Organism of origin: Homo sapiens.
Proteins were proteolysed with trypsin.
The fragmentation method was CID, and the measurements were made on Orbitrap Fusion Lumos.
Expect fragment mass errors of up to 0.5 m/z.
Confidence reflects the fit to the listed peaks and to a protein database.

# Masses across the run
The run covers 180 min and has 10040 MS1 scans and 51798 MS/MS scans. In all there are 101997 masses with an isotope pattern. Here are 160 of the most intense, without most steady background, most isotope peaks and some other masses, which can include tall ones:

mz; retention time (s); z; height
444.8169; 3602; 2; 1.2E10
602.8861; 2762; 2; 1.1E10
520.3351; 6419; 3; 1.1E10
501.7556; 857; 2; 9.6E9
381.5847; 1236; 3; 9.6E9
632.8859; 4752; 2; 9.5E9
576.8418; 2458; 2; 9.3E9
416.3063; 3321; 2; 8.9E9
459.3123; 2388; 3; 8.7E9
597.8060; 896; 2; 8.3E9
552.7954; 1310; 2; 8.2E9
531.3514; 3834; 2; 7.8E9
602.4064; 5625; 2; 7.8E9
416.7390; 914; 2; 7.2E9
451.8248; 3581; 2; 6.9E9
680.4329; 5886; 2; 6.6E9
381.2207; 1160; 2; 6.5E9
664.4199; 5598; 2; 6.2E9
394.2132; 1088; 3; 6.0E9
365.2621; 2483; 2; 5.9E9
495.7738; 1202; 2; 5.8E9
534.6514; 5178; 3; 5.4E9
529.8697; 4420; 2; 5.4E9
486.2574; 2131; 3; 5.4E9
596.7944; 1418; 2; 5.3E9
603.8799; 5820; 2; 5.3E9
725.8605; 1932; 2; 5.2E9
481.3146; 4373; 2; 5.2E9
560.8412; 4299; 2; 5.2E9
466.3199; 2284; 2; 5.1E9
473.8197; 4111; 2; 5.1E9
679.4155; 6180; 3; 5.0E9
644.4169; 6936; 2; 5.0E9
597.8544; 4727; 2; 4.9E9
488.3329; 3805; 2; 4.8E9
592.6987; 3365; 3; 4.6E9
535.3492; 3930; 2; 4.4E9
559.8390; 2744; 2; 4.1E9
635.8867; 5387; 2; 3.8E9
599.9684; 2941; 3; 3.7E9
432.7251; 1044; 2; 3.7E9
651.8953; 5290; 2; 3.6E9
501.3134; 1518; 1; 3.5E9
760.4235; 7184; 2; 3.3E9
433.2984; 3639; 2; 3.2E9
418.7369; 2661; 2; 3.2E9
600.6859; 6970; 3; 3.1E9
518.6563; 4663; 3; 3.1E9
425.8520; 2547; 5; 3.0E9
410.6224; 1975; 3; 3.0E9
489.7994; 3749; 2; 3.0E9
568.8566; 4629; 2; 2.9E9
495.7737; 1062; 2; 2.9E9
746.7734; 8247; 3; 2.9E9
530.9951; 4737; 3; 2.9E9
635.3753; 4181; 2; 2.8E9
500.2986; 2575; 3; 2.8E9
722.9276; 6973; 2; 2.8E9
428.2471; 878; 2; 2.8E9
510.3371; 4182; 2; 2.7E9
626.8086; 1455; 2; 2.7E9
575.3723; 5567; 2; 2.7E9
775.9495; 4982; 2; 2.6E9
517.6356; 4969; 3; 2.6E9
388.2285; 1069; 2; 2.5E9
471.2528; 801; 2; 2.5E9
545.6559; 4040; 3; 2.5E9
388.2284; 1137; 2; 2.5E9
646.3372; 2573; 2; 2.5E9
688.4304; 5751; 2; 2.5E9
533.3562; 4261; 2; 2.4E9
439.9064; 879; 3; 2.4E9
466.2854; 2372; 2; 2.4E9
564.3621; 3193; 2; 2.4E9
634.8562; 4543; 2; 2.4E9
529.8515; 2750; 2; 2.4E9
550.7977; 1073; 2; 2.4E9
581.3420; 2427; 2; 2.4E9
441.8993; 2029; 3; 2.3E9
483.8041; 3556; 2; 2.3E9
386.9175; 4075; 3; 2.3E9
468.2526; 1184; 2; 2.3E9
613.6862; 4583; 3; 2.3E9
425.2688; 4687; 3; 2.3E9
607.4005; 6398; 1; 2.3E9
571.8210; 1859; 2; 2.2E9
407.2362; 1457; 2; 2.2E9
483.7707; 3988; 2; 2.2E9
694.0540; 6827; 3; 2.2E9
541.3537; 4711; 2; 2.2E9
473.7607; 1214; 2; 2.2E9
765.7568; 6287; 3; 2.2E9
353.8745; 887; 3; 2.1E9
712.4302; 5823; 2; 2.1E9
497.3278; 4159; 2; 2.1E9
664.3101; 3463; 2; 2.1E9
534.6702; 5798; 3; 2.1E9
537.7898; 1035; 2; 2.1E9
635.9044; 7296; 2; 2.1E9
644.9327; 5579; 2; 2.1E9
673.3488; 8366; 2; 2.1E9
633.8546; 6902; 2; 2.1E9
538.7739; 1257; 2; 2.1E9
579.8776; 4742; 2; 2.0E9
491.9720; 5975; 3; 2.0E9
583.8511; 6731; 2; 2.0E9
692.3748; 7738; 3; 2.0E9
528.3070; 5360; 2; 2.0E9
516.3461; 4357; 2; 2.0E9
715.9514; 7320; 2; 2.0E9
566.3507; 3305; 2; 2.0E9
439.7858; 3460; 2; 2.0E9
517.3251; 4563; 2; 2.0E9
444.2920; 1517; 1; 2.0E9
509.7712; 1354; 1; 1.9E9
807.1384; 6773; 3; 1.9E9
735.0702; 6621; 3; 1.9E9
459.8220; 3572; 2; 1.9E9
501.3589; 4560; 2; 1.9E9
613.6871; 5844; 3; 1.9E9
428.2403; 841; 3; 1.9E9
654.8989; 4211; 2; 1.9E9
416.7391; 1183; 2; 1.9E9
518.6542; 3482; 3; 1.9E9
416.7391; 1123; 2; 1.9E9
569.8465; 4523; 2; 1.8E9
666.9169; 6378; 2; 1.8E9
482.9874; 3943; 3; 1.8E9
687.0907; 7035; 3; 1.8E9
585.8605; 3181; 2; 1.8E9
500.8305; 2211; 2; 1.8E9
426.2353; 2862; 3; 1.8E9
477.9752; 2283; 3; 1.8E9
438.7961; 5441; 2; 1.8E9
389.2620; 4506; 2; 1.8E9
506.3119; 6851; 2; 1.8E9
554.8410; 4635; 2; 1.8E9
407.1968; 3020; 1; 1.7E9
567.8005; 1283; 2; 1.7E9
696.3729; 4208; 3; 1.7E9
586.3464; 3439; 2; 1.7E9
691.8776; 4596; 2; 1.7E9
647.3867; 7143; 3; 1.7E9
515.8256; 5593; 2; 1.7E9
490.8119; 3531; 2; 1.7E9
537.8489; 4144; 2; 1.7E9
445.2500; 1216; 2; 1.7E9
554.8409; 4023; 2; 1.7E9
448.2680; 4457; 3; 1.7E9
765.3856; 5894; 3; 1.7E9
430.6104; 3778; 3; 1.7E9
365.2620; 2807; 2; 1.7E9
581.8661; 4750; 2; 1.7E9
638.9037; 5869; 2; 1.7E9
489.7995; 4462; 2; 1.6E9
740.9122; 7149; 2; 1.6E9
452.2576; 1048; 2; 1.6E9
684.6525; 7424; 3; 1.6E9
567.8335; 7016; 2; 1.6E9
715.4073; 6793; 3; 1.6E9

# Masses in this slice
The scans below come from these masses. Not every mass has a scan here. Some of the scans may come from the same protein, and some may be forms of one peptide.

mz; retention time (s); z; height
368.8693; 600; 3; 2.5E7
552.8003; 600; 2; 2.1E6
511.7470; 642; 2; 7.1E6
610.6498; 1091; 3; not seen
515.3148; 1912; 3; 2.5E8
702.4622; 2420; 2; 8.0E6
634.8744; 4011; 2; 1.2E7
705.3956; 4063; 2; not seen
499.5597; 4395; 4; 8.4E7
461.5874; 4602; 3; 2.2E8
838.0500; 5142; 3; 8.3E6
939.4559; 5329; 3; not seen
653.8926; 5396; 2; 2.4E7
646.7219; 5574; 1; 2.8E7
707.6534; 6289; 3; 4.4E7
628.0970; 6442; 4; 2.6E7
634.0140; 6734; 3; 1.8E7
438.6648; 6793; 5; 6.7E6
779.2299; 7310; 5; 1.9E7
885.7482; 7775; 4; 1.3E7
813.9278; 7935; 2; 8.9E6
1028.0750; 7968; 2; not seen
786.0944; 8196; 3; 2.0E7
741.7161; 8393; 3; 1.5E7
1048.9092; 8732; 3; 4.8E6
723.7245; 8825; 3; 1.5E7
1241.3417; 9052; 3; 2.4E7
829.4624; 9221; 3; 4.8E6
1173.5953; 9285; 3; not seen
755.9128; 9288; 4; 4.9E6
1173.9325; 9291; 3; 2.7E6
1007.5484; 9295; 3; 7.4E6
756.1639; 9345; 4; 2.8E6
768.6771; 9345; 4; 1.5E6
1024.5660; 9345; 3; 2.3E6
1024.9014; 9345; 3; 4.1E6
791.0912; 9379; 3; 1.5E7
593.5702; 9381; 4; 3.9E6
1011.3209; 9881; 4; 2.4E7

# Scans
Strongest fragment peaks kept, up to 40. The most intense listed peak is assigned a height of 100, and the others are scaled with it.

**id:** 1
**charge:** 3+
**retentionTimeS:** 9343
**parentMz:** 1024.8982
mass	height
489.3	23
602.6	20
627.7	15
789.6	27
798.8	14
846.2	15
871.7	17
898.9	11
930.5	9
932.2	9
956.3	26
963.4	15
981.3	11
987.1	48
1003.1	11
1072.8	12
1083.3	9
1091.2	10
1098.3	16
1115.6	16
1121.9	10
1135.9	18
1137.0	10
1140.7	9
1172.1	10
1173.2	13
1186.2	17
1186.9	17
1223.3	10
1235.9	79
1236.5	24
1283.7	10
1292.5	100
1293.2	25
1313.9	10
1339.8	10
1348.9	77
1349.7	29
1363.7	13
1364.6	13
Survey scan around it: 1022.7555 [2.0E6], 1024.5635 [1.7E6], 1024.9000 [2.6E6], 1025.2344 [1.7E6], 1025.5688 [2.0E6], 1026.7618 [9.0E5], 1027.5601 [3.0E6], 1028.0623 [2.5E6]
Annotation: 489.3 y2 +LK[+229.1629], 602.6 y3 +I, 1363.7 y10, 930.5 b6, 1140.7 b8 +PI, 627.7 b9++ +L, 798.8 b12++ +LQT, 898.9 b14++ +LS, 956.3 b15++ +D, 1121.9 b18++ +ESD, 1186.2 b19++ +E, 1235.9 b20++ +V, 1292.5 b21++ +I, 1348.9 b22++ +L, 846.2 b13-H2O++, 1339.8 b22-H2O++, 789.6 y12++ or b12-H2O++, 1364.6 y10 iso1
Ranking:
- [+229.1629]-HTDSLFPILLQTLSDESDEVILK[+229.1629] at M+1 (0.75)
- [+229.1629]-HTDSLFPILLQ[+0.9840]TLSDESDEVILK[+229.1629] (0.25)
Source protein: Protein VAC14 homolog (VAC14, Q08AM6)

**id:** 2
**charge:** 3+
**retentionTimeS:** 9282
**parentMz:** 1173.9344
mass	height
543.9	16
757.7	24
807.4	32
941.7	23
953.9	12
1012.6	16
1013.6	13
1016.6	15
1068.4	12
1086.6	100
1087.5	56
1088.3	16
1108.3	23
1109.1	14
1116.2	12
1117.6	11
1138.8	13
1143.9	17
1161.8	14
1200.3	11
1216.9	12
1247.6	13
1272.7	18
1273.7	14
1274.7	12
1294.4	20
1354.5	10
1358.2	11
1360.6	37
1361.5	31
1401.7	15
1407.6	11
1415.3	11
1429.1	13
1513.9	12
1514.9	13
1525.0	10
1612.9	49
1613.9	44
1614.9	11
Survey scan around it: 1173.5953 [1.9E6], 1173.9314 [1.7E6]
Annotation: 1086.6 y9, 543.9 y9++, 1360.6 y12 +GGC[+57.0215], 953.9 y17++, 1012.6 b7, 1272.7 b9 +FL, 1513.9 b11 +QL, 757.7 b11++, 1612.9 b12 +V, 1108.3 b18++, 1216.9 b20++ +GC[+57.0215], 1013.6 b7 iso1, 1087.5 y9 iso1, 1273.7 b9 iso1, 1361.5 y12 iso1, 1514.9 b11 iso1, 1613.9 b12 iso1
Ranking:
- [+229.1629]-QQQDLVAFLQLVGC[+57.0215]SLQGGC[+57.0215]PGPEDAGSK[+229.1629] at M+2 (0.85)
Source protein: Gasdermin-E (GSDME, O60443)

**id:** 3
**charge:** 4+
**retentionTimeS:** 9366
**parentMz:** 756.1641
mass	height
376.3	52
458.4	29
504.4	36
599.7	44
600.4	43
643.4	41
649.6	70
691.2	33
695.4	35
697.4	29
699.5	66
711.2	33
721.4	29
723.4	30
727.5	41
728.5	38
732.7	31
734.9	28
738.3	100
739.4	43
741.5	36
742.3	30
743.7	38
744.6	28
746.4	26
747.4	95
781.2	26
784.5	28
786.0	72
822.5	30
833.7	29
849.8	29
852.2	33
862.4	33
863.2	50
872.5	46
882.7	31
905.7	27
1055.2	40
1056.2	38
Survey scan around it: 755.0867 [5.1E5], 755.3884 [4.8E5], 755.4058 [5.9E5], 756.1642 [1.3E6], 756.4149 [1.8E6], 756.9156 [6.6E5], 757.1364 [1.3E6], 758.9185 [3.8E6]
Annotation: 376.3 y1 +K[+229.1629], 504.4 y2 +Q, 781.2 y13++, 862.4 y14++ +Y, 458.4 b6++, 852.2 b14++
Ranking:
- [+229.1629]-DVEENVGLIVYNGAMVDVGSLLQK[+229.1629] at M+1 (0.90)
Source protein: Cell division cycle and apoptosis regulator protein 1 (CCAR1, Q8IX12)

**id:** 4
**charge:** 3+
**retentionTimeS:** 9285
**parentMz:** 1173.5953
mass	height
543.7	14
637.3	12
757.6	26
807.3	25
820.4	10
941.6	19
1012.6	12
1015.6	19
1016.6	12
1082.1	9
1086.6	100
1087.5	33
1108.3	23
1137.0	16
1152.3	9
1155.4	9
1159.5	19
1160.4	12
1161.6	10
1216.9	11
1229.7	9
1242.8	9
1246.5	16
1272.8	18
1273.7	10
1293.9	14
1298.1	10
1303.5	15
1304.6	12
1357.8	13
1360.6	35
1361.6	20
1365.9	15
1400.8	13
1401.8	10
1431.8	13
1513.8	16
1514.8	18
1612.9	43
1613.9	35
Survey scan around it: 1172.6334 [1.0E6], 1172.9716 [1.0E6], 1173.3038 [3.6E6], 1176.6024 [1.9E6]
Annotation: 1086.6 y9, 543.7 y9++, 1246.5 y10 +C[+57.0215], 1303.5 y11 +G, 1360.6 y12 +G, 941.6 b6, 1012.6 b7 +A, 1159.5 b8 +F, 1272.8 b9 +L, 1400.8 b10 +Q, 1513.8 b11 +L, 757.6 b11++, 1612.9 b12 +V, 1015.6 b16++, 1108.3 b18++ +QG, 1137.0 b19++ +G, 1216.9 b20++ +C[+57.0215], 1293.9 b22++ +PG, 1087.5 y9 iso1, 1160.4 b8 iso1, 1273.7 b9 iso1, 1304.6 y11 iso1, 1361.6 y12 iso1, 1401.8 b10 iso1, 1514.8 b11 iso1, 1613.9 b12 iso1
Ranking:
- [+229.1629]-QQQDLVAFLQLVGC[+57.0215]SLQGGC[+57.0215]PGPEDAGSK[+229.1629] at M+1 (0.85)
Source protein: Gasdermin-E (GSDME, O60443)

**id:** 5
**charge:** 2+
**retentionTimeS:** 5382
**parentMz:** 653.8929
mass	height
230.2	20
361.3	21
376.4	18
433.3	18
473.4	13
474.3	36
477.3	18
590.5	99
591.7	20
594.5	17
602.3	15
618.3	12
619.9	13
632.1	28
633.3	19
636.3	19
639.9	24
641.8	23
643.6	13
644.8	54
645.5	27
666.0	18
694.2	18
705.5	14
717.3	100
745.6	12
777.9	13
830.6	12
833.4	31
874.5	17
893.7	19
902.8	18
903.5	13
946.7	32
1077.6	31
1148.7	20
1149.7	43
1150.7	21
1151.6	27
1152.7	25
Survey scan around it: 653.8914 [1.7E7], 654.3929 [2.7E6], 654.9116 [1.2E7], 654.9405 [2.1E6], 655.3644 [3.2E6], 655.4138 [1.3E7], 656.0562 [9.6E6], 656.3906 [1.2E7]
Annotation: 376.4 y1 +K[+229.1629], 477.3 y2 +T, 590.5 y3 +L, 705.5 y4 +D, 833.4 y5 +Q, 946.7 y6 +I, 361.3 b1 +[+229.1629]-M, 474.3 b2 +I, 602.3 b3 +Q, 717.3 b4 +D, 830.6 b5 +L, 903.5 a6, 644.8 p-H2O++, 591.7 y3 iso1
Ranking:
- [+229.1629]-MIQDLTK[+229.1629] (0.99)
Source protein: Glutamine-dependent NAD(+) synthetase (NADSYN1, Q6IA69)

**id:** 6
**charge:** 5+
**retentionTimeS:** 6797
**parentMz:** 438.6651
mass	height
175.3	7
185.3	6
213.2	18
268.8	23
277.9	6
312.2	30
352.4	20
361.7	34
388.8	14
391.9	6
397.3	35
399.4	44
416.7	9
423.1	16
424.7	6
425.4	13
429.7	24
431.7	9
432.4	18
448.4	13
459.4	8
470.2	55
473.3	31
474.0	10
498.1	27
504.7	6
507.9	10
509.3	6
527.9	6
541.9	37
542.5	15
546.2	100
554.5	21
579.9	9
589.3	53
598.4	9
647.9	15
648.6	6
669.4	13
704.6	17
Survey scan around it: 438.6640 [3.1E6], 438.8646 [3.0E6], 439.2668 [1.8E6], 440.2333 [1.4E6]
Annotation: 175.3 y1 +R, 312.2 y2 +H, 425.4 y3 +L, 213.2 y3++, 277.9 y4++ +E, 669.4 y5 +D, 391.9 y6++ +I, 448.4 y7++ +L, 498.1 y8++ +V, 416.7 b3++ +[+229.1629]-K[+229.1629]MN, 473.3 b4++ +L, 541.9 b5++ +H, 598.4 b6++ +L, 647.9 b7++ +V, 704.6 b8++ +L, 470.2 b8+++, 507.9 b9+++ +I, 546.2 b10+++ +D, 589.3 b11+++ +E, 554.5 y4 or y9++
Ranking:
- [+229.1629]-K[+229.1629]MNLHLVLIDELHR (0.99)
Source protein: Exocyst complex component 4 (EXOC4, Q96A65)

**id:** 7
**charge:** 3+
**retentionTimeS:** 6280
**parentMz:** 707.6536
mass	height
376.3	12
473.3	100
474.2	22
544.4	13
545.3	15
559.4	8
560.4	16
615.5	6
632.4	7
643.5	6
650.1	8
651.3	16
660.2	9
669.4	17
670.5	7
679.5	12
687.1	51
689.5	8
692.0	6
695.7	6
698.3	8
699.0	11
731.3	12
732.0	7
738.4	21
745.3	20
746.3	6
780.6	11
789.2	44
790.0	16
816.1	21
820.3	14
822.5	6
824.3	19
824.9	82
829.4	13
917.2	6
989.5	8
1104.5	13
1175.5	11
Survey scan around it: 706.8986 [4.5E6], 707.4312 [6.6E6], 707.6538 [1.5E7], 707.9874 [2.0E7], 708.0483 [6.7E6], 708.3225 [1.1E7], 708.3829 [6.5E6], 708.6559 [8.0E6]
Annotation: 376.3 y1 +K[+229.1629], 473.3 y2 +P, 544.4 y3 +A, 615.5 y4 +A, 651.3 y10++, 731.3 y11++ +C[+57.0215], 545.3 b5, 660.2 b6 +D, 820.3 b7 +C[+57.0215], 679.5 b12-H2O++, 789.2 y12++ or b14++
Ranking:
- [+42.0106]-MNGEADC[+57.0215]PTDLEMAAPK[+229.1629] (0.99)
Source protein: Nucleolar transcription factor 1 (UBTF, P17480)

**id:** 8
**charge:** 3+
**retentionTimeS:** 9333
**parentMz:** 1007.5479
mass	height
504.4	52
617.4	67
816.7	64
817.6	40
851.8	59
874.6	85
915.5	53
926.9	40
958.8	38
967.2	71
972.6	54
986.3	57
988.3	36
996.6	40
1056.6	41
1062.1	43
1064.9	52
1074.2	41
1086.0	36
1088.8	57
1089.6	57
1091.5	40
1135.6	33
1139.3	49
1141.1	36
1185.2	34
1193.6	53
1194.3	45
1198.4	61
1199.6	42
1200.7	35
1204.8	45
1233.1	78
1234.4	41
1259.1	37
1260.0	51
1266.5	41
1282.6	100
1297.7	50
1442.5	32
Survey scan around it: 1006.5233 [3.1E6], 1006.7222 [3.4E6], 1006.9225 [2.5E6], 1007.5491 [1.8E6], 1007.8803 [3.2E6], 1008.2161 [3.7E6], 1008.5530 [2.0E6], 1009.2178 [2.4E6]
Annotation: 504.4 y2 +QK[+229.1629], 617.4 y3 +L, 817.6 y5 +SL, 874.6 y6 +G, 1088.8 y8 +DV, 915.5 b6, 972.6 b7 +G, 1297.7 b10 +LIV, 816.7 b13++ +YNG, 967.2 b16++ +AMV, 1074.2 b18++ +DV, 1259.1 b22++
Ranking:
- [+229.1629]-DVEENVGLIVYNGAMVDVGSLLQK[+229.1629] (0.90)
Source protein: Cell division cycle and apoptosis regulator protein 1 (CCAR1, Q8IX12)

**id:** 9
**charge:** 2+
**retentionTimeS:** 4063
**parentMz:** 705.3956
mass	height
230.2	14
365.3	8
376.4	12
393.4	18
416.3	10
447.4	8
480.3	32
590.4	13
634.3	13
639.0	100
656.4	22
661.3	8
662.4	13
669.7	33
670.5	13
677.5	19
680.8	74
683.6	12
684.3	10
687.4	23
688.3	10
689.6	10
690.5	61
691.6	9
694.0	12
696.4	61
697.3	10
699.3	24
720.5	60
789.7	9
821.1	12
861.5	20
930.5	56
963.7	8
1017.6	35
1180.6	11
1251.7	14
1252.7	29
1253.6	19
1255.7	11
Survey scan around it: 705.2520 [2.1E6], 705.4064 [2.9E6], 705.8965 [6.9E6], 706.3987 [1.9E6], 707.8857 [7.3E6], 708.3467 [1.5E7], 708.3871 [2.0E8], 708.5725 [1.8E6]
Annotation: 376.4 y1 +K[+229.1629], 720.5 y4 +PC[+57.0215]S, 930.5 y6 +PL, 1017.6 y7 +S, 393.4 b1 +[+229.1629]-Y, 480.3 b2 +S, 690.5 b4 +PL, 365.3 a1, 696.4 p-H2O++, 691.6 b4 iso1
Ranking:
- [+229.1629]-YSPLPC[+57.0215]SK[+229.1629] (0.95)
Source protein: Phospholipase A and acyltransferase 3 (PLAAT3, P53816)

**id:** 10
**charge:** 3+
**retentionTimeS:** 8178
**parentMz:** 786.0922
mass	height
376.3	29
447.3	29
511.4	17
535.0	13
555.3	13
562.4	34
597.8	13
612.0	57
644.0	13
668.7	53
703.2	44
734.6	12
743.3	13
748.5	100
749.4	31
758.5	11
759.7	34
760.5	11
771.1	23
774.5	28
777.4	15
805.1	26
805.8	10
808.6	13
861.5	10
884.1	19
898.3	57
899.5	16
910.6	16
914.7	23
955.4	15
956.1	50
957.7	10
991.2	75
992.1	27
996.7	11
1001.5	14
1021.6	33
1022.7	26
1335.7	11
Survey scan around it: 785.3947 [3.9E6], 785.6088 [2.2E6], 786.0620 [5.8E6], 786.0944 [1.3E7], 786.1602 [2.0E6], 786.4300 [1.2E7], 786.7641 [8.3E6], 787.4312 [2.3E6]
Annotation: 376.3 y1 +K[+229.1629], 447.3 y2 +A, 562.4 y3 +D, 748.5 y4 +W, 861.5 y5 +I, 1021.6 y6 +C[+57.0215], 511.4 y6++, 808.6 b6, 555.3 b9++ +EDG, 612.0 b10++ +L, 1335.7 b11 +I, 668.7 b11++, 805.1 b13++ +C[+57.0215]I, 898.3 b14++ +W, 955.4 b15++ +D, 991.2 b16++ +A, 644.0 y9-H2O++, 749.4 y4 iso1, 1022.7 y6 iso1
Ranking:
- [+229.1629]-HLISGAEDGLIC[+57.0215]IWDAK[+229.1629] (0.99)
Source protein: p21-activated protein kinase-interacting protein 1 (PAK1IP1, Q9NWT1)

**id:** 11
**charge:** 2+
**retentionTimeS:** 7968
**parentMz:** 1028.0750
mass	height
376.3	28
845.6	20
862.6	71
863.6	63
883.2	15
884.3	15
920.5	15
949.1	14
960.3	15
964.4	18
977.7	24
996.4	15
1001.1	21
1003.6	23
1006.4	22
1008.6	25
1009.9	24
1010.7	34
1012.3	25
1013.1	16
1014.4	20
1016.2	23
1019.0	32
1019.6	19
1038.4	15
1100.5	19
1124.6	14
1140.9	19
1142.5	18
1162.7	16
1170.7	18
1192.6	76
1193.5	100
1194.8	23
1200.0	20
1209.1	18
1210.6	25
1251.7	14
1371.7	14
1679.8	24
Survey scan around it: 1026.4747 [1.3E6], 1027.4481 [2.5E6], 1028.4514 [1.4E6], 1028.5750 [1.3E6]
Annotation: 376.3 y1 +K[+229.1629], 862.6 y5, 977.7 y6 +D, 964.4 b6, 1192.6 b8 +LD, 845.6 y5-NH3, 1019.0 p-H2O++
Ranking:
- [+229.1629]-FEQAQMLDPYLIK[+229.1629] at M+1 (0.50)
Source protein: Anaphase-promoting complex subunit 7 (ANAPC7, Q9UJX3), if the peptide is right

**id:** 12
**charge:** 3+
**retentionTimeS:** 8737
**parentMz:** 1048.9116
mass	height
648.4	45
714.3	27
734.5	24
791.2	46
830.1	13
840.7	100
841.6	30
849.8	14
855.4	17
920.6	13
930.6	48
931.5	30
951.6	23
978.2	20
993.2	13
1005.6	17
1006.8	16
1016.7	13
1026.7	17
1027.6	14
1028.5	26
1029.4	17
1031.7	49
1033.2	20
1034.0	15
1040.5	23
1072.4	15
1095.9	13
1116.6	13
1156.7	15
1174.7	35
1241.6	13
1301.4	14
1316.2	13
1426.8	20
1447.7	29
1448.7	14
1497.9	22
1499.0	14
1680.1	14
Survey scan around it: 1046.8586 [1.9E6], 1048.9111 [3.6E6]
Annotation: 734.5 y4, 930.6 y6 +PV, 1174.7 y8 +ED, 1447.7 y10 +C[+57.0215]L, 1426.8 b12, 714.3 b12++, 1497.9 b13 +A, 849.8 b15++ +TV, 1028.5 y7-NH3, 791.2 b14-H2O++, 1680.1 b15-H2O, 840.7 b15-H2O++, 920.6 b16-H2O++, 1156.7 b20++ or y8-H2O, 931.5 y6 iso1, 1029.4 y7-NH3 iso1, 1448.7 y10 iso1, 1499.0 b13 iso1
Ranking:
- [+229.1629]-TLGANAQTLTLLATVC[+57.0215]LEDPVTQEK[+229.1629] (0.90)
Source protein: Anaphase-promoting complex subunit 7 (ANAPC7, Q9UJX3)

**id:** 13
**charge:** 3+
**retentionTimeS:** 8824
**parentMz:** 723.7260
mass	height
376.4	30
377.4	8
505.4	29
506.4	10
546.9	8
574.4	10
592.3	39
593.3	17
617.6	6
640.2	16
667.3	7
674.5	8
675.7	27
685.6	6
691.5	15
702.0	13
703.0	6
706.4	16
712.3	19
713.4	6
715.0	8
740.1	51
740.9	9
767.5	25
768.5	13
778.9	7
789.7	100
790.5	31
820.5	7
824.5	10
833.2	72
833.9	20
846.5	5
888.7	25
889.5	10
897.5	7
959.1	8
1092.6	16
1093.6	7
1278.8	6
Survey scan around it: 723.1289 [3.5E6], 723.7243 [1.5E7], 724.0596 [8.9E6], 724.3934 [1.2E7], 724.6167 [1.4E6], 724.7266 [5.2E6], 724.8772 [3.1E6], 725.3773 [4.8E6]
Annotation: 376.4 y1 +K[+229.1629], 505.4 y2 +E, 592.3 y3 +S, 691.5 y4 +V, 820.5 y5 +E, 702.0 y10++, 767.5 b4, 1092.6 b7 +PEV, 546.9 b7++, 1278.8 b8 +W, 640.2 b8++, 675.7 b9++ +A, 740.1 b10++ +E, 789.7 b11++ +V, 833.2 b12++ +S, 897.5 b13++ +E, 574.4 y3-H2O, 674.5 y4-NH3, 846.5 b5-H2O, 888.7 b13-H2O++, 377.4 y1 iso1, 506.4 y2 iso1, 593.3 y3 iso1, 768.5 b4 iso1, 1093.6 b7 iso1
Ranking:
- [+229.1629]-YNFIPEVWAEVSEK[+229.1629] (0.99)
Source protein: Serine/threonine-protein kinase Chk2 (CHEK2, O96017)

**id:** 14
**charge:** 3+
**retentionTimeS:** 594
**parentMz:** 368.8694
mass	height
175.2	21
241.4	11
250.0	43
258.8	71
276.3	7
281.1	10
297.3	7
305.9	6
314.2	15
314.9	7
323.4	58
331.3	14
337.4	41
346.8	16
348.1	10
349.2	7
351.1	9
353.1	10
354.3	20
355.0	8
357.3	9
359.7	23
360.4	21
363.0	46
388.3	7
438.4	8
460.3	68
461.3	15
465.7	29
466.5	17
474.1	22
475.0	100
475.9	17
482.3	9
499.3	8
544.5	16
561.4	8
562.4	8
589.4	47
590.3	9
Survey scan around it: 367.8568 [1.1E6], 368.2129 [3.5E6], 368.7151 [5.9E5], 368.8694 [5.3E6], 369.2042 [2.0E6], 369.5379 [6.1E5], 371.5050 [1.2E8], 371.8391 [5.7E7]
Annotation: 175.2 y1 +R, 388.3 y3 +GR, 258.8 y4++ +Q, 323.4 y5++ +E, 460.3 b2 +[+229.1629]-TE, 589.4 b3 +E, 499.3 y4-NH3, 561.4 a3, 331.3 y2 or b1, 363.0 p-H2O+++, 461.3 b2 iso1, 590.3 b3 iso1
Ranking:
- [+229.1629]-TEEQGRR (0.95)
Source protein: Golgi apparatus protein 1 (GLG1, Q92896)

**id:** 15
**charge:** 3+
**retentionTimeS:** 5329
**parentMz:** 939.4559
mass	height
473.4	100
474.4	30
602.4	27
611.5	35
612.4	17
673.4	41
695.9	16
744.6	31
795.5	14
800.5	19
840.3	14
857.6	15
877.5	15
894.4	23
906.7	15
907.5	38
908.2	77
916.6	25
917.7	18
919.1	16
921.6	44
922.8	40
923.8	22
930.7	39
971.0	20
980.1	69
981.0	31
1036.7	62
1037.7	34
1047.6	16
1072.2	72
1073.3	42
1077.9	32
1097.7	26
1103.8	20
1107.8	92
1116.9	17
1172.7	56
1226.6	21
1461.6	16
Annotation: nothing assigned
Ranking: none found

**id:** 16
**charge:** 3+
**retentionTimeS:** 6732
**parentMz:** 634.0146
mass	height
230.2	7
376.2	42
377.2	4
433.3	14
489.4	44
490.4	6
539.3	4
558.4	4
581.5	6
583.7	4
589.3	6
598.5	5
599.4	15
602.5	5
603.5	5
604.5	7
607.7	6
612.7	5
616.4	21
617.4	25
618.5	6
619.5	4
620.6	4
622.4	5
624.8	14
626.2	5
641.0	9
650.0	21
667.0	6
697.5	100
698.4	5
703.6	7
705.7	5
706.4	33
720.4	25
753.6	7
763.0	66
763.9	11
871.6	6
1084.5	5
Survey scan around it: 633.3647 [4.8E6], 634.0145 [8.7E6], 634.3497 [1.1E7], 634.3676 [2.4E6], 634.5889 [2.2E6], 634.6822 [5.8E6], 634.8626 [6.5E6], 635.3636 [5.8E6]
Annotation: 376.2 y1 +K[+229.1629], 489.4 y2 +L, 602.5 y3 +L, 703.6 y4 +T, 612.7 y8++, 1084.5 b8, 599.4 b9++ +I, 650.0 b10++ +T, 706.4 b11++ +L, 763.0 b12++ +L, 697.5 b11-H2O++, 641.0 y9++ or b10-H2O++, 377.2 y1 iso1, 490.4 y2 iso1
Ranking:
- [+229.1629]-SDTSGDYEITLLK[+229.1629] (0.99)
Source protein: Annexin A3 (ANXA3, P12429)

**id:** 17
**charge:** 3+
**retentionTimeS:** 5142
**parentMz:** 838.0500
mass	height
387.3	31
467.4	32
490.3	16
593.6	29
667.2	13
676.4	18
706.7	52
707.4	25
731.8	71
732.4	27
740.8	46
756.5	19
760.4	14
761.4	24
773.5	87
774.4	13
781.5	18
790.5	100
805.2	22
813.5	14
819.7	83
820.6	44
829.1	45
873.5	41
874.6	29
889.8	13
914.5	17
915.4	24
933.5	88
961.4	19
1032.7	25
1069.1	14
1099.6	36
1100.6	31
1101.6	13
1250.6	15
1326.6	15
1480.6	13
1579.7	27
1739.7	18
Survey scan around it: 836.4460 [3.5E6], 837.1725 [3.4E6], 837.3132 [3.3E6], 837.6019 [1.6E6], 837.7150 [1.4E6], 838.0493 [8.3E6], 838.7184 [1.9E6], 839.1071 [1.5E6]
Annotation: 490.3 y2 +NK[+229.1629], 773.5 y5 +PGE, 387.3 y5++, 933.5 y6 +C[+57.0215], 467.4 y6++, 1032.7 y7 +V, 961.4 b6, 1250.6 b8 +C[+57.0215]E, 1480.6 b10 +TE, 740.8 b10++, 1579.7 b11 +V, 790.5 b11++, 1739.7 b12 +C[+57.0215], 1069.1 b16++, 756.5 y5-NH3, 915.4 y6-H2O, 667.2 b9-H2O++, 731.8 b10-H2O++, 781.5 b11-H2O++, 676.4 y4 or b9++, 774.4 y5 iso1
Ranking:
- [+229.1629]-C[+57.0215]LDVDEC[+57.0215]ETEVC[+57.0215]PGENK[+229.1629] (0.90)
Source protein: Protein disulfide isomerase CRELD1 (CRELD1, Q96HD1)

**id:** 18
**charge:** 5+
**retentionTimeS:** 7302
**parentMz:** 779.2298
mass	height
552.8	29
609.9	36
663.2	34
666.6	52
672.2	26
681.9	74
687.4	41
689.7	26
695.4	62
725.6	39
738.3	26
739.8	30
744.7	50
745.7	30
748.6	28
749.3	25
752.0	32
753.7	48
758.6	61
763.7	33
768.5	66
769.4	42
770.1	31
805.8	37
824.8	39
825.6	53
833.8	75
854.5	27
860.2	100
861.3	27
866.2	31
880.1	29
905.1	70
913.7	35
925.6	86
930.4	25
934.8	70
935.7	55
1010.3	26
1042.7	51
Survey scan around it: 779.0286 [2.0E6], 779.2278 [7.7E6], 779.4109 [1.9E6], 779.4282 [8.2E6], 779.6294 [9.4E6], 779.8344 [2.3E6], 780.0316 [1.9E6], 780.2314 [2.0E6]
Annotation: 925.6 y12++, 1042.7 y14++ +PH, 854.5 y18+++, 930.4 y20+++ +NI, 552.8 b5++, 609.9 b6++ +N, 666.6 b7++ +I, 768.5 b9++ +FG, 905.1 b11++ +IC[+57.0215]
Ranking:
- [+229.1629]-K[+229.1629]FIQENIFGIC[+57.0215]PHMTEDNK[+229.1629]DLIQGK[+229.1629] (0.99)
Source protein: Protein disulfide-isomerase A3 (PDIA3, P30101)

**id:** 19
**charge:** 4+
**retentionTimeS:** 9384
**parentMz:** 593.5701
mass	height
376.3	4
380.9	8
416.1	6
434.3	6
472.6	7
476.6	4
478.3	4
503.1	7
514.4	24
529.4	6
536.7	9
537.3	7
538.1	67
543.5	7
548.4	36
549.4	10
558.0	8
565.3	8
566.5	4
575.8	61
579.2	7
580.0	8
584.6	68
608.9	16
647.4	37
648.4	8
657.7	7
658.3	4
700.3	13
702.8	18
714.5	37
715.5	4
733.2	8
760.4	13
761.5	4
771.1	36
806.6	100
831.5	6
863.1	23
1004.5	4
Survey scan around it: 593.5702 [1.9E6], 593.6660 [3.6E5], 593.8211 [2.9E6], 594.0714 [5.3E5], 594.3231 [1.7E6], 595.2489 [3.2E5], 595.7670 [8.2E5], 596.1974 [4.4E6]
Annotation: 434.3 y3 +C[+57.0215]VR, 548.4 y4 +N, 647.4 y5 +V, 760.4 y6 +I, 380.9 y6++, 831.5 y7 +A, 714.5 b11++, 771.1 b12++ +L, 806.6 b13++ +A, 863.1 b14++ +I, 549.4 y4 iso1, 648.4 y5 iso1, 761.5 y6 iso1
Ranking:
- [+229.1629]-GELSGHFEDLLLAIVNC[+57.0215]VR (0.99)
Source protein: Annexin A3 (ANXA3, P12429)

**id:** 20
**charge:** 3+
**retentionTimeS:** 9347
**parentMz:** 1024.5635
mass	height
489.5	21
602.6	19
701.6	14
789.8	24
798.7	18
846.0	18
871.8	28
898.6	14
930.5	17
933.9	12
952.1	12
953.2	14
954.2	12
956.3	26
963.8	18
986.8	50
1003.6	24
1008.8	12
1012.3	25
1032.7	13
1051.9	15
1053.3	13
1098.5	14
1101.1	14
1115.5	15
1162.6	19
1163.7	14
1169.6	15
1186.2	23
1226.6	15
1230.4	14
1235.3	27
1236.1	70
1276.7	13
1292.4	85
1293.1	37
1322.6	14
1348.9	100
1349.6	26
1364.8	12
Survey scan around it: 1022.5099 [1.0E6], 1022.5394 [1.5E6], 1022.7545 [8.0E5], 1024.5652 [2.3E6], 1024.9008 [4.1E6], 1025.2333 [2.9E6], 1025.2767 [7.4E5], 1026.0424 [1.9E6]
Annotation: 489.5 y2 +LK[+229.1629], 602.6 y3 +I, 701.6 y4 +V, 1032.7 y7 +SDE, 1276.7 y9 +DE, 930.5 b6, 798.7 b12++, 898.6 b14++ +LS, 956.3 b15++ +D, 1186.2 b19++, 1236.1 b20++ +V, 1292.4 b21++ +I, 1348.9 b22++ +L, 846.0 b13-H2O++, 789.8 y12++ or b12-H2O++
Ranking:
- [+229.1629]-HTDSLFPILLQTLSDESDEVILK[+229.1629] (0.90)
Source protein: Protein VAC14 homolog (VAC14, Q08AM6)

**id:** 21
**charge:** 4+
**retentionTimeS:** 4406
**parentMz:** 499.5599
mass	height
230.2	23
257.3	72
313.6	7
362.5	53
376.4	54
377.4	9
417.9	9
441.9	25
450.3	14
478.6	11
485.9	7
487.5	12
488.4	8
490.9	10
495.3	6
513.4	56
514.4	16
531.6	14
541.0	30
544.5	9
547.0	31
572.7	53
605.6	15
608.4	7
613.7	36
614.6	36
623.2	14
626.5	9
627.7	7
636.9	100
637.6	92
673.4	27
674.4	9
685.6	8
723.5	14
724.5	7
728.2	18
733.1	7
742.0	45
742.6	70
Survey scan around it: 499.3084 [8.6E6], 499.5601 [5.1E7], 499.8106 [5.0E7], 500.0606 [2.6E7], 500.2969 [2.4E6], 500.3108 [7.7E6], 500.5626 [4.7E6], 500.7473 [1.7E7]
Annotation: 376.4 y1 +K[+229.1629], 513.4 y2 +H, 257.3 y2++, 626.5 y3 +L, 723.5 y4 +P, 362.5 y4++, 605.6 y6++ +K[+229.1629]E, 441.9 y7+++ +L, 544.5 b3 +[+229.1629]-VSQ, 673.4 b4 +E, 572.7 b6++ +LK[+229.1629], 636.9 b7++ +E, 685.6 b8++ +P, 742.0 b9++ +L, 541.0 b10+++ +H, 608.4 y3-H2O, 417.9 y5-H2O++, 733.1 b9-H2O++, 377.4 y1 iso1, 514.4 y2 iso1, 674.4 b4 iso1, 724.5 y4 iso1
Ranking:
- [+229.1629]-VSQELK[+229.1629]EPLHK[+229.1629] (0.99)
Source protein: Bcl-2-like protein 13 (BCL2L13, Q9BXK5)

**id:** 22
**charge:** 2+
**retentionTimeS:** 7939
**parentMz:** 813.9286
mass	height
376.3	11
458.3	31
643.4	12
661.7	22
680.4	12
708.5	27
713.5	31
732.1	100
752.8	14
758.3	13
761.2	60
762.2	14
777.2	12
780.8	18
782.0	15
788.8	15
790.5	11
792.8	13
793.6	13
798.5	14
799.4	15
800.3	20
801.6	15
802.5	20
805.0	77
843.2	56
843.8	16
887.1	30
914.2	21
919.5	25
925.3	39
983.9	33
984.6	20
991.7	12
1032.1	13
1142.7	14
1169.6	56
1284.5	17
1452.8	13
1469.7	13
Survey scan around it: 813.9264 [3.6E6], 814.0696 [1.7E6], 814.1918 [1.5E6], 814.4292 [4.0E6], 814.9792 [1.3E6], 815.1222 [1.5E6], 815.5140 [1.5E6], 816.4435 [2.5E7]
Annotation: 708.5 y5, 984.6 y7 +FE, 1169.6 y9 +GQ, 1284.5 y10 +D, 458.3 b2 +[+229.1629]-LD, 643.4 b4 +GQ, 790.5 b5 +F, 919.5 b6 +E, 1452.8 b10, 805.0 p-H2O++
Ranking:
- [+229.1629]-LDGQFEFC[+57.0215]LLR (0.99)
Source protein: Gasdermin-E (GSDME, O60443)

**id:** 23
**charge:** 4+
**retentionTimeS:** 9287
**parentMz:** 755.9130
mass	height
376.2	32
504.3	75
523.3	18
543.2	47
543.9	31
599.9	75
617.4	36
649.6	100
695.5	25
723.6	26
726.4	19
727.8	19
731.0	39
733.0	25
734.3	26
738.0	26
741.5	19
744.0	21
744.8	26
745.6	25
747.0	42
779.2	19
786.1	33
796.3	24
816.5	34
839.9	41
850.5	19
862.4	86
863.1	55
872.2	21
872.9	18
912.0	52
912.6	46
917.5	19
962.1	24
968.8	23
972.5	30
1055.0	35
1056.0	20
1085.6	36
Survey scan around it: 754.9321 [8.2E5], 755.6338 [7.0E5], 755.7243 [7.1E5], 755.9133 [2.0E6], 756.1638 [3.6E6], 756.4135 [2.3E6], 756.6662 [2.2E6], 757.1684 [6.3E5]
The same neutral mass as scan 8, in a different charge state. Recurring here: that scan's b7, y2 and y3.
Annotation: 376.2 y1 +K[+229.1629], 504.3 y2 +Q, 617.4 y3 +L, 695.5 y11++, 862.4 y14++ +YNG, 912.0 y15++ +V, 968.8 y16++ +I, 972.5 b7, 1085.6 b8 +L, 917.5 b15++, 779.2 b12-H2O++, 816.5 b5 or b13++
Ranking:
- [+229.1629]-DVEENVGLIVYNGAMVDVGSLLQK[+229.1629] (0.90)
Source protein: Cell division cycle and apoptosis regulator protein 1 (CCAR1, Q8IX12)

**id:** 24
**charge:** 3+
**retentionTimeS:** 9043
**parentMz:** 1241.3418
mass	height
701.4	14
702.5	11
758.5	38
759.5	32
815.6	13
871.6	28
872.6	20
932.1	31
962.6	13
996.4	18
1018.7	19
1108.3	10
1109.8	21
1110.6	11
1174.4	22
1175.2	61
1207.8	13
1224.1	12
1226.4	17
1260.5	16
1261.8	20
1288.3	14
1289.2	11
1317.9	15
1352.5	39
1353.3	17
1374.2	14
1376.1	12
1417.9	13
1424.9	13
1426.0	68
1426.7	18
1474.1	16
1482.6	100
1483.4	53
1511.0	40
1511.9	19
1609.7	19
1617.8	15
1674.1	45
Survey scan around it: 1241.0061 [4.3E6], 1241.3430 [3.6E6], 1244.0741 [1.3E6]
Annotation: 1317.9 b20++, 1424.9 b22++ +DV, 1609.7 b26++ or y26-H2O++, 1674.1 b27++ or b11
Ranking:
- [+229.1629]-QESK[+229.1629]DVEENVGLIVYNGAMVDVGSLLQK[+229.1629] (0.90)
Source protein: Cell division cycle and apoptosis regulator protein 1 (CCAR1, Q8IX12)

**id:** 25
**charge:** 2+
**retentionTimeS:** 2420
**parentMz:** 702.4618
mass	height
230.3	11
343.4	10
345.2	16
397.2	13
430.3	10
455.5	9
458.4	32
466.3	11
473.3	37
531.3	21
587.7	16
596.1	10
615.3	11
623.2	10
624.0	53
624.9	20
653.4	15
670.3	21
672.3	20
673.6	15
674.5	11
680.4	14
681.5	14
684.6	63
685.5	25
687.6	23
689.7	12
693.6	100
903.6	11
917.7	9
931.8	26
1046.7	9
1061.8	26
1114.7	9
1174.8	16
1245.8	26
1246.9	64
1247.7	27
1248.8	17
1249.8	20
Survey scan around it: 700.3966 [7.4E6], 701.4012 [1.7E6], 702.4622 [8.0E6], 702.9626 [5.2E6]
Annotation: 473.3 y2 +PK[+229.1629], 917.7 y4 +SK[+229.1629], 1061.8 y6 +GS, 343.4 b1 +[+229.1629]-L, 931.8 b5, 455.5 y2-H2O, 693.6 p-H2O++
Ranking:
- [+229.1629]-LGSSK[+229.1629]PK[+229.1629] (0.65)
Source protein: PEST proteolytic signal-containing nuclear protein (PCNP, Q8WW12), if the peptide is right

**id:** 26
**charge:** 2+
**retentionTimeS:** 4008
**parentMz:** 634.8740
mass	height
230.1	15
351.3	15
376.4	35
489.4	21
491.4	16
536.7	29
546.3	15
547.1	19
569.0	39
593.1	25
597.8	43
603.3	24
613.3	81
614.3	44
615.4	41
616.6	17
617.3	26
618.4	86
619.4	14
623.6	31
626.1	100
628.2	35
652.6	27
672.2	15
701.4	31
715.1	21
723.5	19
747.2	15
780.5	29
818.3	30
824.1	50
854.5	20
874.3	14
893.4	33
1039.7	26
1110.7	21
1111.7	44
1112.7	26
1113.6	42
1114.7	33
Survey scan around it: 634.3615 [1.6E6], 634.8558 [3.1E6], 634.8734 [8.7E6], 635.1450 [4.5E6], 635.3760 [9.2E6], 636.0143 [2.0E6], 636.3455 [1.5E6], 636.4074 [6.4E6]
Annotation: 376.4 y1 +K[+229.1629], 489.4 y2 +I, 652.6 y3 +Y, 723.5 y4 +A, 854.5 y5 +M, 546.3 b3 +[+229.1629]-GQM, 617.3 b4 +A, 780.5 b5 +Y, 893.4 b6 +I, 626.1 p-H2O++
Ranking:
- [+229.1629]-GQMAYIK[+229.1629] (0.99)
Source protein: Adaptin ear-binding coat-associated protein 2 (NECAP2, Q9NVZ3)

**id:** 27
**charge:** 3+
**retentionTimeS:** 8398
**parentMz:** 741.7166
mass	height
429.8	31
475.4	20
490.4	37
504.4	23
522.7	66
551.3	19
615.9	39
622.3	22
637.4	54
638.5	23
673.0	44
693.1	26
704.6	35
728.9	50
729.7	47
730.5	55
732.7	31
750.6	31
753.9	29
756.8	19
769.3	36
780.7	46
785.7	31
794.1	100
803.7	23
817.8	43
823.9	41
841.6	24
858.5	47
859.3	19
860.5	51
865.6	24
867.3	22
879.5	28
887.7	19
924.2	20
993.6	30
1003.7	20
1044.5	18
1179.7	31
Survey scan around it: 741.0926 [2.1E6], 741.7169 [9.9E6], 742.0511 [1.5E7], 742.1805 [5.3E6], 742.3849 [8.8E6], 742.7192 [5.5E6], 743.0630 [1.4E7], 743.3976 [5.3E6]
Annotation: 490.4 y2 +NK[+229.1629], 637.4 y3 +F, 750.6 y4 +L, 879.5 y5 +E, 993.6 y6 +N, 1179.7 y7 +W, 858.5 b5, 429.8 b5++, 1044.5 b6 +W, 522.7 b6++, 615.9 b7++ +W, 673.0 b8++ +N, 794.1 b10++ +EL, 867.3 b11++ +F, 638.5 y3 iso1, 859.3 b5 iso1
Ranking:
- [+229.1629]-EFTNHWWNELFNK[+229.1629] (0.99)
Source protein: G patch domain-containing protein 4 (GPATCH4, Q5T3I0)

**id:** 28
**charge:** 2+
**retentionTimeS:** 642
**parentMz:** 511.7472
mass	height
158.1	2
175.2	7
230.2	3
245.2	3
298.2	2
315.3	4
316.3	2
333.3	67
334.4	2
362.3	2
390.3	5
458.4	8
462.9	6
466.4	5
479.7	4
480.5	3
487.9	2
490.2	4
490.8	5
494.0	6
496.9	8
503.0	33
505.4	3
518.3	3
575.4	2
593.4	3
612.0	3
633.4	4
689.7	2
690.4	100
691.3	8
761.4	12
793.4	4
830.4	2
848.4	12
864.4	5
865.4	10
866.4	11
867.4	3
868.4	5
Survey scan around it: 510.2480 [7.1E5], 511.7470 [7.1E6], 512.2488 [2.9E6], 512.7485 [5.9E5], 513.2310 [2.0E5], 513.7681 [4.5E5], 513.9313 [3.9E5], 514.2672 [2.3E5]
Annotation: 175.2 y1 +R, 333.3 y3 +AS, 505.4 y5 +GD, 633.4 y6 +Q, 390.3 b1 +[+229.1629]-C[+57.0215], 518.3 b2 +Q, 575.4 b3 +G, 690.4 b4 +D, 761.4 b5 +A, 848.4 b6 +S, 158.1 y1-NH3, 245.2 y2-NH3, 315.3 y3-H2O, 830.4 b6-H2O, 362.3 a1, 503.0 p-H2O++, 691.3 b4 iso1
Ranking:
- [+229.1629]-C[+57.0215]QGDASR (0.99)
Source protein: Golgi apparatus protein 1 (GLG1, Q92896)

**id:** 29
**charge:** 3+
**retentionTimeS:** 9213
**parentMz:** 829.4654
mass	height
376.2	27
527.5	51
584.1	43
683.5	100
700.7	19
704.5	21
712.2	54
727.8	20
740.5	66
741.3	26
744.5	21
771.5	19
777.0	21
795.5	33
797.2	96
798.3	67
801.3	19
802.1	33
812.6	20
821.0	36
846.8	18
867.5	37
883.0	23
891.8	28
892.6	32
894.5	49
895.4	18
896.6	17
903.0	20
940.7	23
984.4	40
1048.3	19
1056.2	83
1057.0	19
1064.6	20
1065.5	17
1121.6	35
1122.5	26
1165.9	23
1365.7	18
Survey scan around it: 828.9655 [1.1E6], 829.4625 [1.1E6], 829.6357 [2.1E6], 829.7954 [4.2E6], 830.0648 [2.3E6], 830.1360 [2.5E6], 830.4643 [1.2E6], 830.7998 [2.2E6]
Annotation: 795.5 y6, 894.5 y7 +V, 1064.6 y9 +GI, 1121.6 y10 +G, 940.7 b6, 584.1 b8++ +LL, 1365.7 b10 +QA, 683.5 b10++, 712.2 b11++ +G, 740.5 b12++ +G, 797.2 b13++ +I, 846.8 b14++ +V, 984.4 b16++ +QF, 895.4 y7 iso1, 1122.5 y10 iso1
Ranking:
- [+229.1629]-QQVLLELLQAGGIVQFEESR (0.90)
Source protein: Vacuolar protein sorting-associated protein 8 homolog (VPS8, Q8N3P4)

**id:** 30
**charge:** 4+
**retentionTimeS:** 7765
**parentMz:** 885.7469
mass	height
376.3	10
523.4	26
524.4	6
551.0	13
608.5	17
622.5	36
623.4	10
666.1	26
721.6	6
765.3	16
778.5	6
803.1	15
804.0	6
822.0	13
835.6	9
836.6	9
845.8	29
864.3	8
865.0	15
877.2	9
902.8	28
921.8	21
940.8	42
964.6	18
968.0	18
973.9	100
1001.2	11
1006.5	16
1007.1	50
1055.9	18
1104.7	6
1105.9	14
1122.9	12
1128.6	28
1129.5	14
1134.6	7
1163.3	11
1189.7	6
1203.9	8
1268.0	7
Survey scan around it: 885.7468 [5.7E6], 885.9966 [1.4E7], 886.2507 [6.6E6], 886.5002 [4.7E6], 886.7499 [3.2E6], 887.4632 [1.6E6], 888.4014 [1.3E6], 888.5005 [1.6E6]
Annotation: 376.3 y1 +K[+229.1629], 523.4 y2 +F, 622.5 y3 +V, 721.6 y4 +V, 778.5 y5 +G, 835.6 y6 +G, 1006.5 y8 +GN, 1134.6 y10 +GA, 1105.9 y17++, 1163.3 y18++ +D, 551.0 b6++, 608.5 b7++ +D, 666.1 b8++ +D, 765.3 b14+++, 1203.9 b15++ +L, 803.1 b15+++, 822.0 b16+++ +G, 1268.0 b17++ +A, 845.8 b17+++, 902.8 b19+++ +GN, 921.8 b20+++ +G, 940.8 b21+++ +G, 973.9 b22+++ +V, 1055.9 b24+++ +VF, 524.4 y2 iso1, 623.4 y3 iso1
Ranking:
- [+229.1629]-VGELK[+229.1629]DDDFEK[+229.1629]ISELGAGNGGVVFK[+229.1629] (0.99)
Source protein: Dual specificity mitogen-activated protein kinase kinase 1 (MAP2K1, Q02750)

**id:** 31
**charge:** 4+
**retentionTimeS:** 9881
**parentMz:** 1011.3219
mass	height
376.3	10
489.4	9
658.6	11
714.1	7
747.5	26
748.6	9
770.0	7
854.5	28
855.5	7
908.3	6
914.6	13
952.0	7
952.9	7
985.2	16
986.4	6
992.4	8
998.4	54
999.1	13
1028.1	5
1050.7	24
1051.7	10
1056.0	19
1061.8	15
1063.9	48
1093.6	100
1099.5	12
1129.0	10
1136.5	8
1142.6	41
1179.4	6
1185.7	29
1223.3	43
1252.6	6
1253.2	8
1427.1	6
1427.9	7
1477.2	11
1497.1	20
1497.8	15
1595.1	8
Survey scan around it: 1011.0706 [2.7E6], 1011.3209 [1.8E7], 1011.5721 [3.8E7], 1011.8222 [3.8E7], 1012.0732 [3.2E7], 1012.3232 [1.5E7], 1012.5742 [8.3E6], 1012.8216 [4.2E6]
Annotation: 376.3 y1 +K[+229.1629], 489.4 y2 +L, 747.5 y4 +EE, 1497.1 y22++, 998.4 y22+++, 1595.1 y24++ +PV, 1063.9 y24+++, 658.6 b4, 854.5 b6 +PV, 1050.7 b8 +PV, 770.0 b12++, 1477.2 b23++, 748.6 y4 iso1, 855.5 b6 iso1, 1051.7 b8 iso1
Ranking:
- [+229.1629]-SMPIPVPVPMFLPTTLESTDK[+229.1629]IVETIEELK[+229.1629] (0.90)
Source protein: Zinc finger MYM-type protein 3 (ZMYM3, Q14202)

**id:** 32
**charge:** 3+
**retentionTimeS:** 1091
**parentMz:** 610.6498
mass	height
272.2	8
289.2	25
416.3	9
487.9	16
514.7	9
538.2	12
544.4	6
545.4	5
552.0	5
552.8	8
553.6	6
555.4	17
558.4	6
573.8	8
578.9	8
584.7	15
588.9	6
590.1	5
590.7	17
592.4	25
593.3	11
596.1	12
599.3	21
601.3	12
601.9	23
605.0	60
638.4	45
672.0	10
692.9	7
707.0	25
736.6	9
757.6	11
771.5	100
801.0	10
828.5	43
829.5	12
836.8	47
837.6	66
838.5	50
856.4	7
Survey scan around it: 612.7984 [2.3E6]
Annotation: 289.2 y2 +NR, 555.4 y4 +HE, 856.4 y7 +TAE, 672.0 y9++ +K[+229.1629]E, 736.6 y10++ +E, 487.9 b4++, 573.8 b6++ +TA, 638.4 b7++ +E, 707.0 b8++ +H, 771.5 b9++ +E, 514.7 b9+++, 828.5 b10++ +N, 552.8 b10+++, 272.2 y2-NH3, 538.2 y4-NH3 or b5++, 605.0 p-H2O+++
Ranking:
- [+229.1629]-EEK[+229.1629]ETAEHENR (0.99)
Source protein: Equilibrative nucleobase transporter 1 (SLC43A3, Q8NBI5)

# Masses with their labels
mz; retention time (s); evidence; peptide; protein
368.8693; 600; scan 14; [+229.1629]-TEEQGRR; GLG1
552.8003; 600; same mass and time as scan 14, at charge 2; [+229.1629]-TEEQGRR; GLG1
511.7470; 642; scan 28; [+229.1629]-C[+57.0215]QGDASR; GLG1
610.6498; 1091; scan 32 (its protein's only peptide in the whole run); [+229.1629]-EEK[+229.1629]ETAEHENR; SLC43A3 (rests on one peptide)
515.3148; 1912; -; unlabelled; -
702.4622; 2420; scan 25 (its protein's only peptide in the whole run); [+229.1629]-LGSSK[+229.1629]PK[+229.1629] (uncertain); PCNP, if the peptide is right (rests on one peptide)
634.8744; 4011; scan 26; [+229.1629]-GQMAYIK[+229.1629]; NECAP2
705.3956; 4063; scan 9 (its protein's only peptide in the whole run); [+229.1629]-YSPLPC[+57.0215]SK[+229.1629]; PLAAT3 (rests on one peptide)
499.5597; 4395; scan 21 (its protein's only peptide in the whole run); [+229.1629]-VSQELK[+229.1629]EPLHK[+229.1629]; BCL2L13 (rests on one peptide)
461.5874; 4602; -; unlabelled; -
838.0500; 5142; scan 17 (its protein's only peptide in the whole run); [+229.1629]-C[+57.0215]LDVDEC[+57.0215]ETEVC[+57.0215]PGENK[+229.1629]; CRELD1 (rests on one peptide)
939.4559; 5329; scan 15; unlabelled; -
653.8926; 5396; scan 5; [+229.1629]-MIQDLTK[+229.1629]; NADSYN1
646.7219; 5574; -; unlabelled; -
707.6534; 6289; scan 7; [+42.0106]-MNGEADC[+57.0215]PTDLEMAAPK[+229.1629]; UBTF
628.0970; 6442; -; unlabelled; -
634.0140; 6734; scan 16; [+229.1629]-SDTSGDYEITLLK[+229.1629]; ANXA3
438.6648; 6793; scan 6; [+229.1629]-K[+229.1629]MNLHLVLIDELHR; EXOC4
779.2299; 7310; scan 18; [+229.1629]-K[+229.1629]FIQENIFGIC[+57.0215]PHMTEDNK[+229.1629]DLIQGK[+229.1629]; PDIA3
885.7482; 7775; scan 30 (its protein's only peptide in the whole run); [+229.1629]-VGELK[+229.1629]DDDFEK[+229.1629]ISELGAGNGGVVFK[+229.1629]; MAP2K1 (rests on one peptide)
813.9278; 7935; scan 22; [+229.1629]-LDGQFEFC[+57.0215]LLR; GSDME
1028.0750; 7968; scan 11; [+229.1629]-FEQAQMLDPYLIK[+229.1629] at M+1 (uncertain); ANAPC7, if the peptide is right
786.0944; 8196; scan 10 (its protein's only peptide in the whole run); [+229.1629]-HLISGAEDGLIC[+57.0215]IWDAK[+229.1629]; PAK1IP1 (rests on one peptide)
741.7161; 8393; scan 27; [+229.1629]-EFTNHWWNELFNK[+229.1629]; GPATCH4
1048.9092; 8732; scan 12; [+229.1629]-TLGANAQTLTLLATVC[+57.0215]LEDPVTQEK[+229.1629]; ANAPC7
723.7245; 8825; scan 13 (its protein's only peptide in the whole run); [+229.1629]-YNFIPEVWAEVSEK[+229.1629]; CHEK2 (rests on one peptide)
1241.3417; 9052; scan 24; [+229.1629]-QESK[+229.1629]DVEENVGLIVYNGAMVDVGSLLQK[+229.1629]; CCAR1
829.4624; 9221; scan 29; [+229.1629]-QQVLLELLQAGGIVQFEESR; VPS8
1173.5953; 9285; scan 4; [+229.1629]-QQQDLVAFLQLVGC[+57.0215]SLQGGC[+57.0215]PGPEDAGSK[+229.1629] at M+1; GSDME
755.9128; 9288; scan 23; [+229.1629]-DVEENVGLIVYNGAMVDVGSLLQK[+229.1629]; CCAR1
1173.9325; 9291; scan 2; [+229.1629]-QQQDLVAFLQLVGC[+57.0215]SLQGGC[+57.0215]PGPEDAGSK[+229.1629] at M+2; GSDME
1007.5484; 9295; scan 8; [+229.1629]-DVEENVGLIVYNGAMVDVGSLLQK[+229.1629]; CCAR1
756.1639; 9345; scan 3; [+229.1629]-DVEENVGLIVYNGAMVDVGSLLQK[+229.1629] at M+1; CCAR1
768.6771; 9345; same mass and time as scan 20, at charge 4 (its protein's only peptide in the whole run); [+229.1629]-HTDSLFPILLQTLSDESDEVILK[+229.1629]; VAC14 (rests on one peptide)
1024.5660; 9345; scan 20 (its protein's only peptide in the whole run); [+229.1629]-HTDSLFPILLQTLSDESDEVILK[+229.1629]; VAC14 (rests on one peptide)
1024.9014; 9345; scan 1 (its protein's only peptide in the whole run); [+229.1629]-HTDSLFPILLQTLSDESDEVILK[+229.1629] at M+1 (uncertain); VAC14 (rests on one peptide)
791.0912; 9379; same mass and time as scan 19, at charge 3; [+229.1629]-GELSGHFEDLLLAIVNC[+57.0215]VR; ANXA3
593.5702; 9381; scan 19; [+229.1629]-GELSGHFEDLLLAIVNC[+57.0215]VR; ANXA3
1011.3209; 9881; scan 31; [+229.1629]-SMPIPVPVPMFLPTTLESTDK[+229.1629]IVETIEELK[+229.1629]; ZMYM3

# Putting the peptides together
- Scans 2, 4 and 22: 2 peptides of Gasdermin-E (GSDME, O60443). These scans cover residues 228-238 and 352-380 of its 496 residues.
- Scans 3, 8, 23 and 24: 2 peptides of Cell division cycle and apoptosis regulator protein 1 (CCAR1, Q8IX12). These scans cover residues 1013-1040 of its 1150 residues.
- Scans 14 and 28: 2 peptides of Golgi apparatus protein 1 (GLG1, Q92896). These scans cover residues 567-573 and 603-609 of its 1179 residues.
- Scans 16 and 19: 2 peptides of Annexin A3 (ANXA3, P12429). These scans cover residues 230-248 and 305-317 of its 323 residues.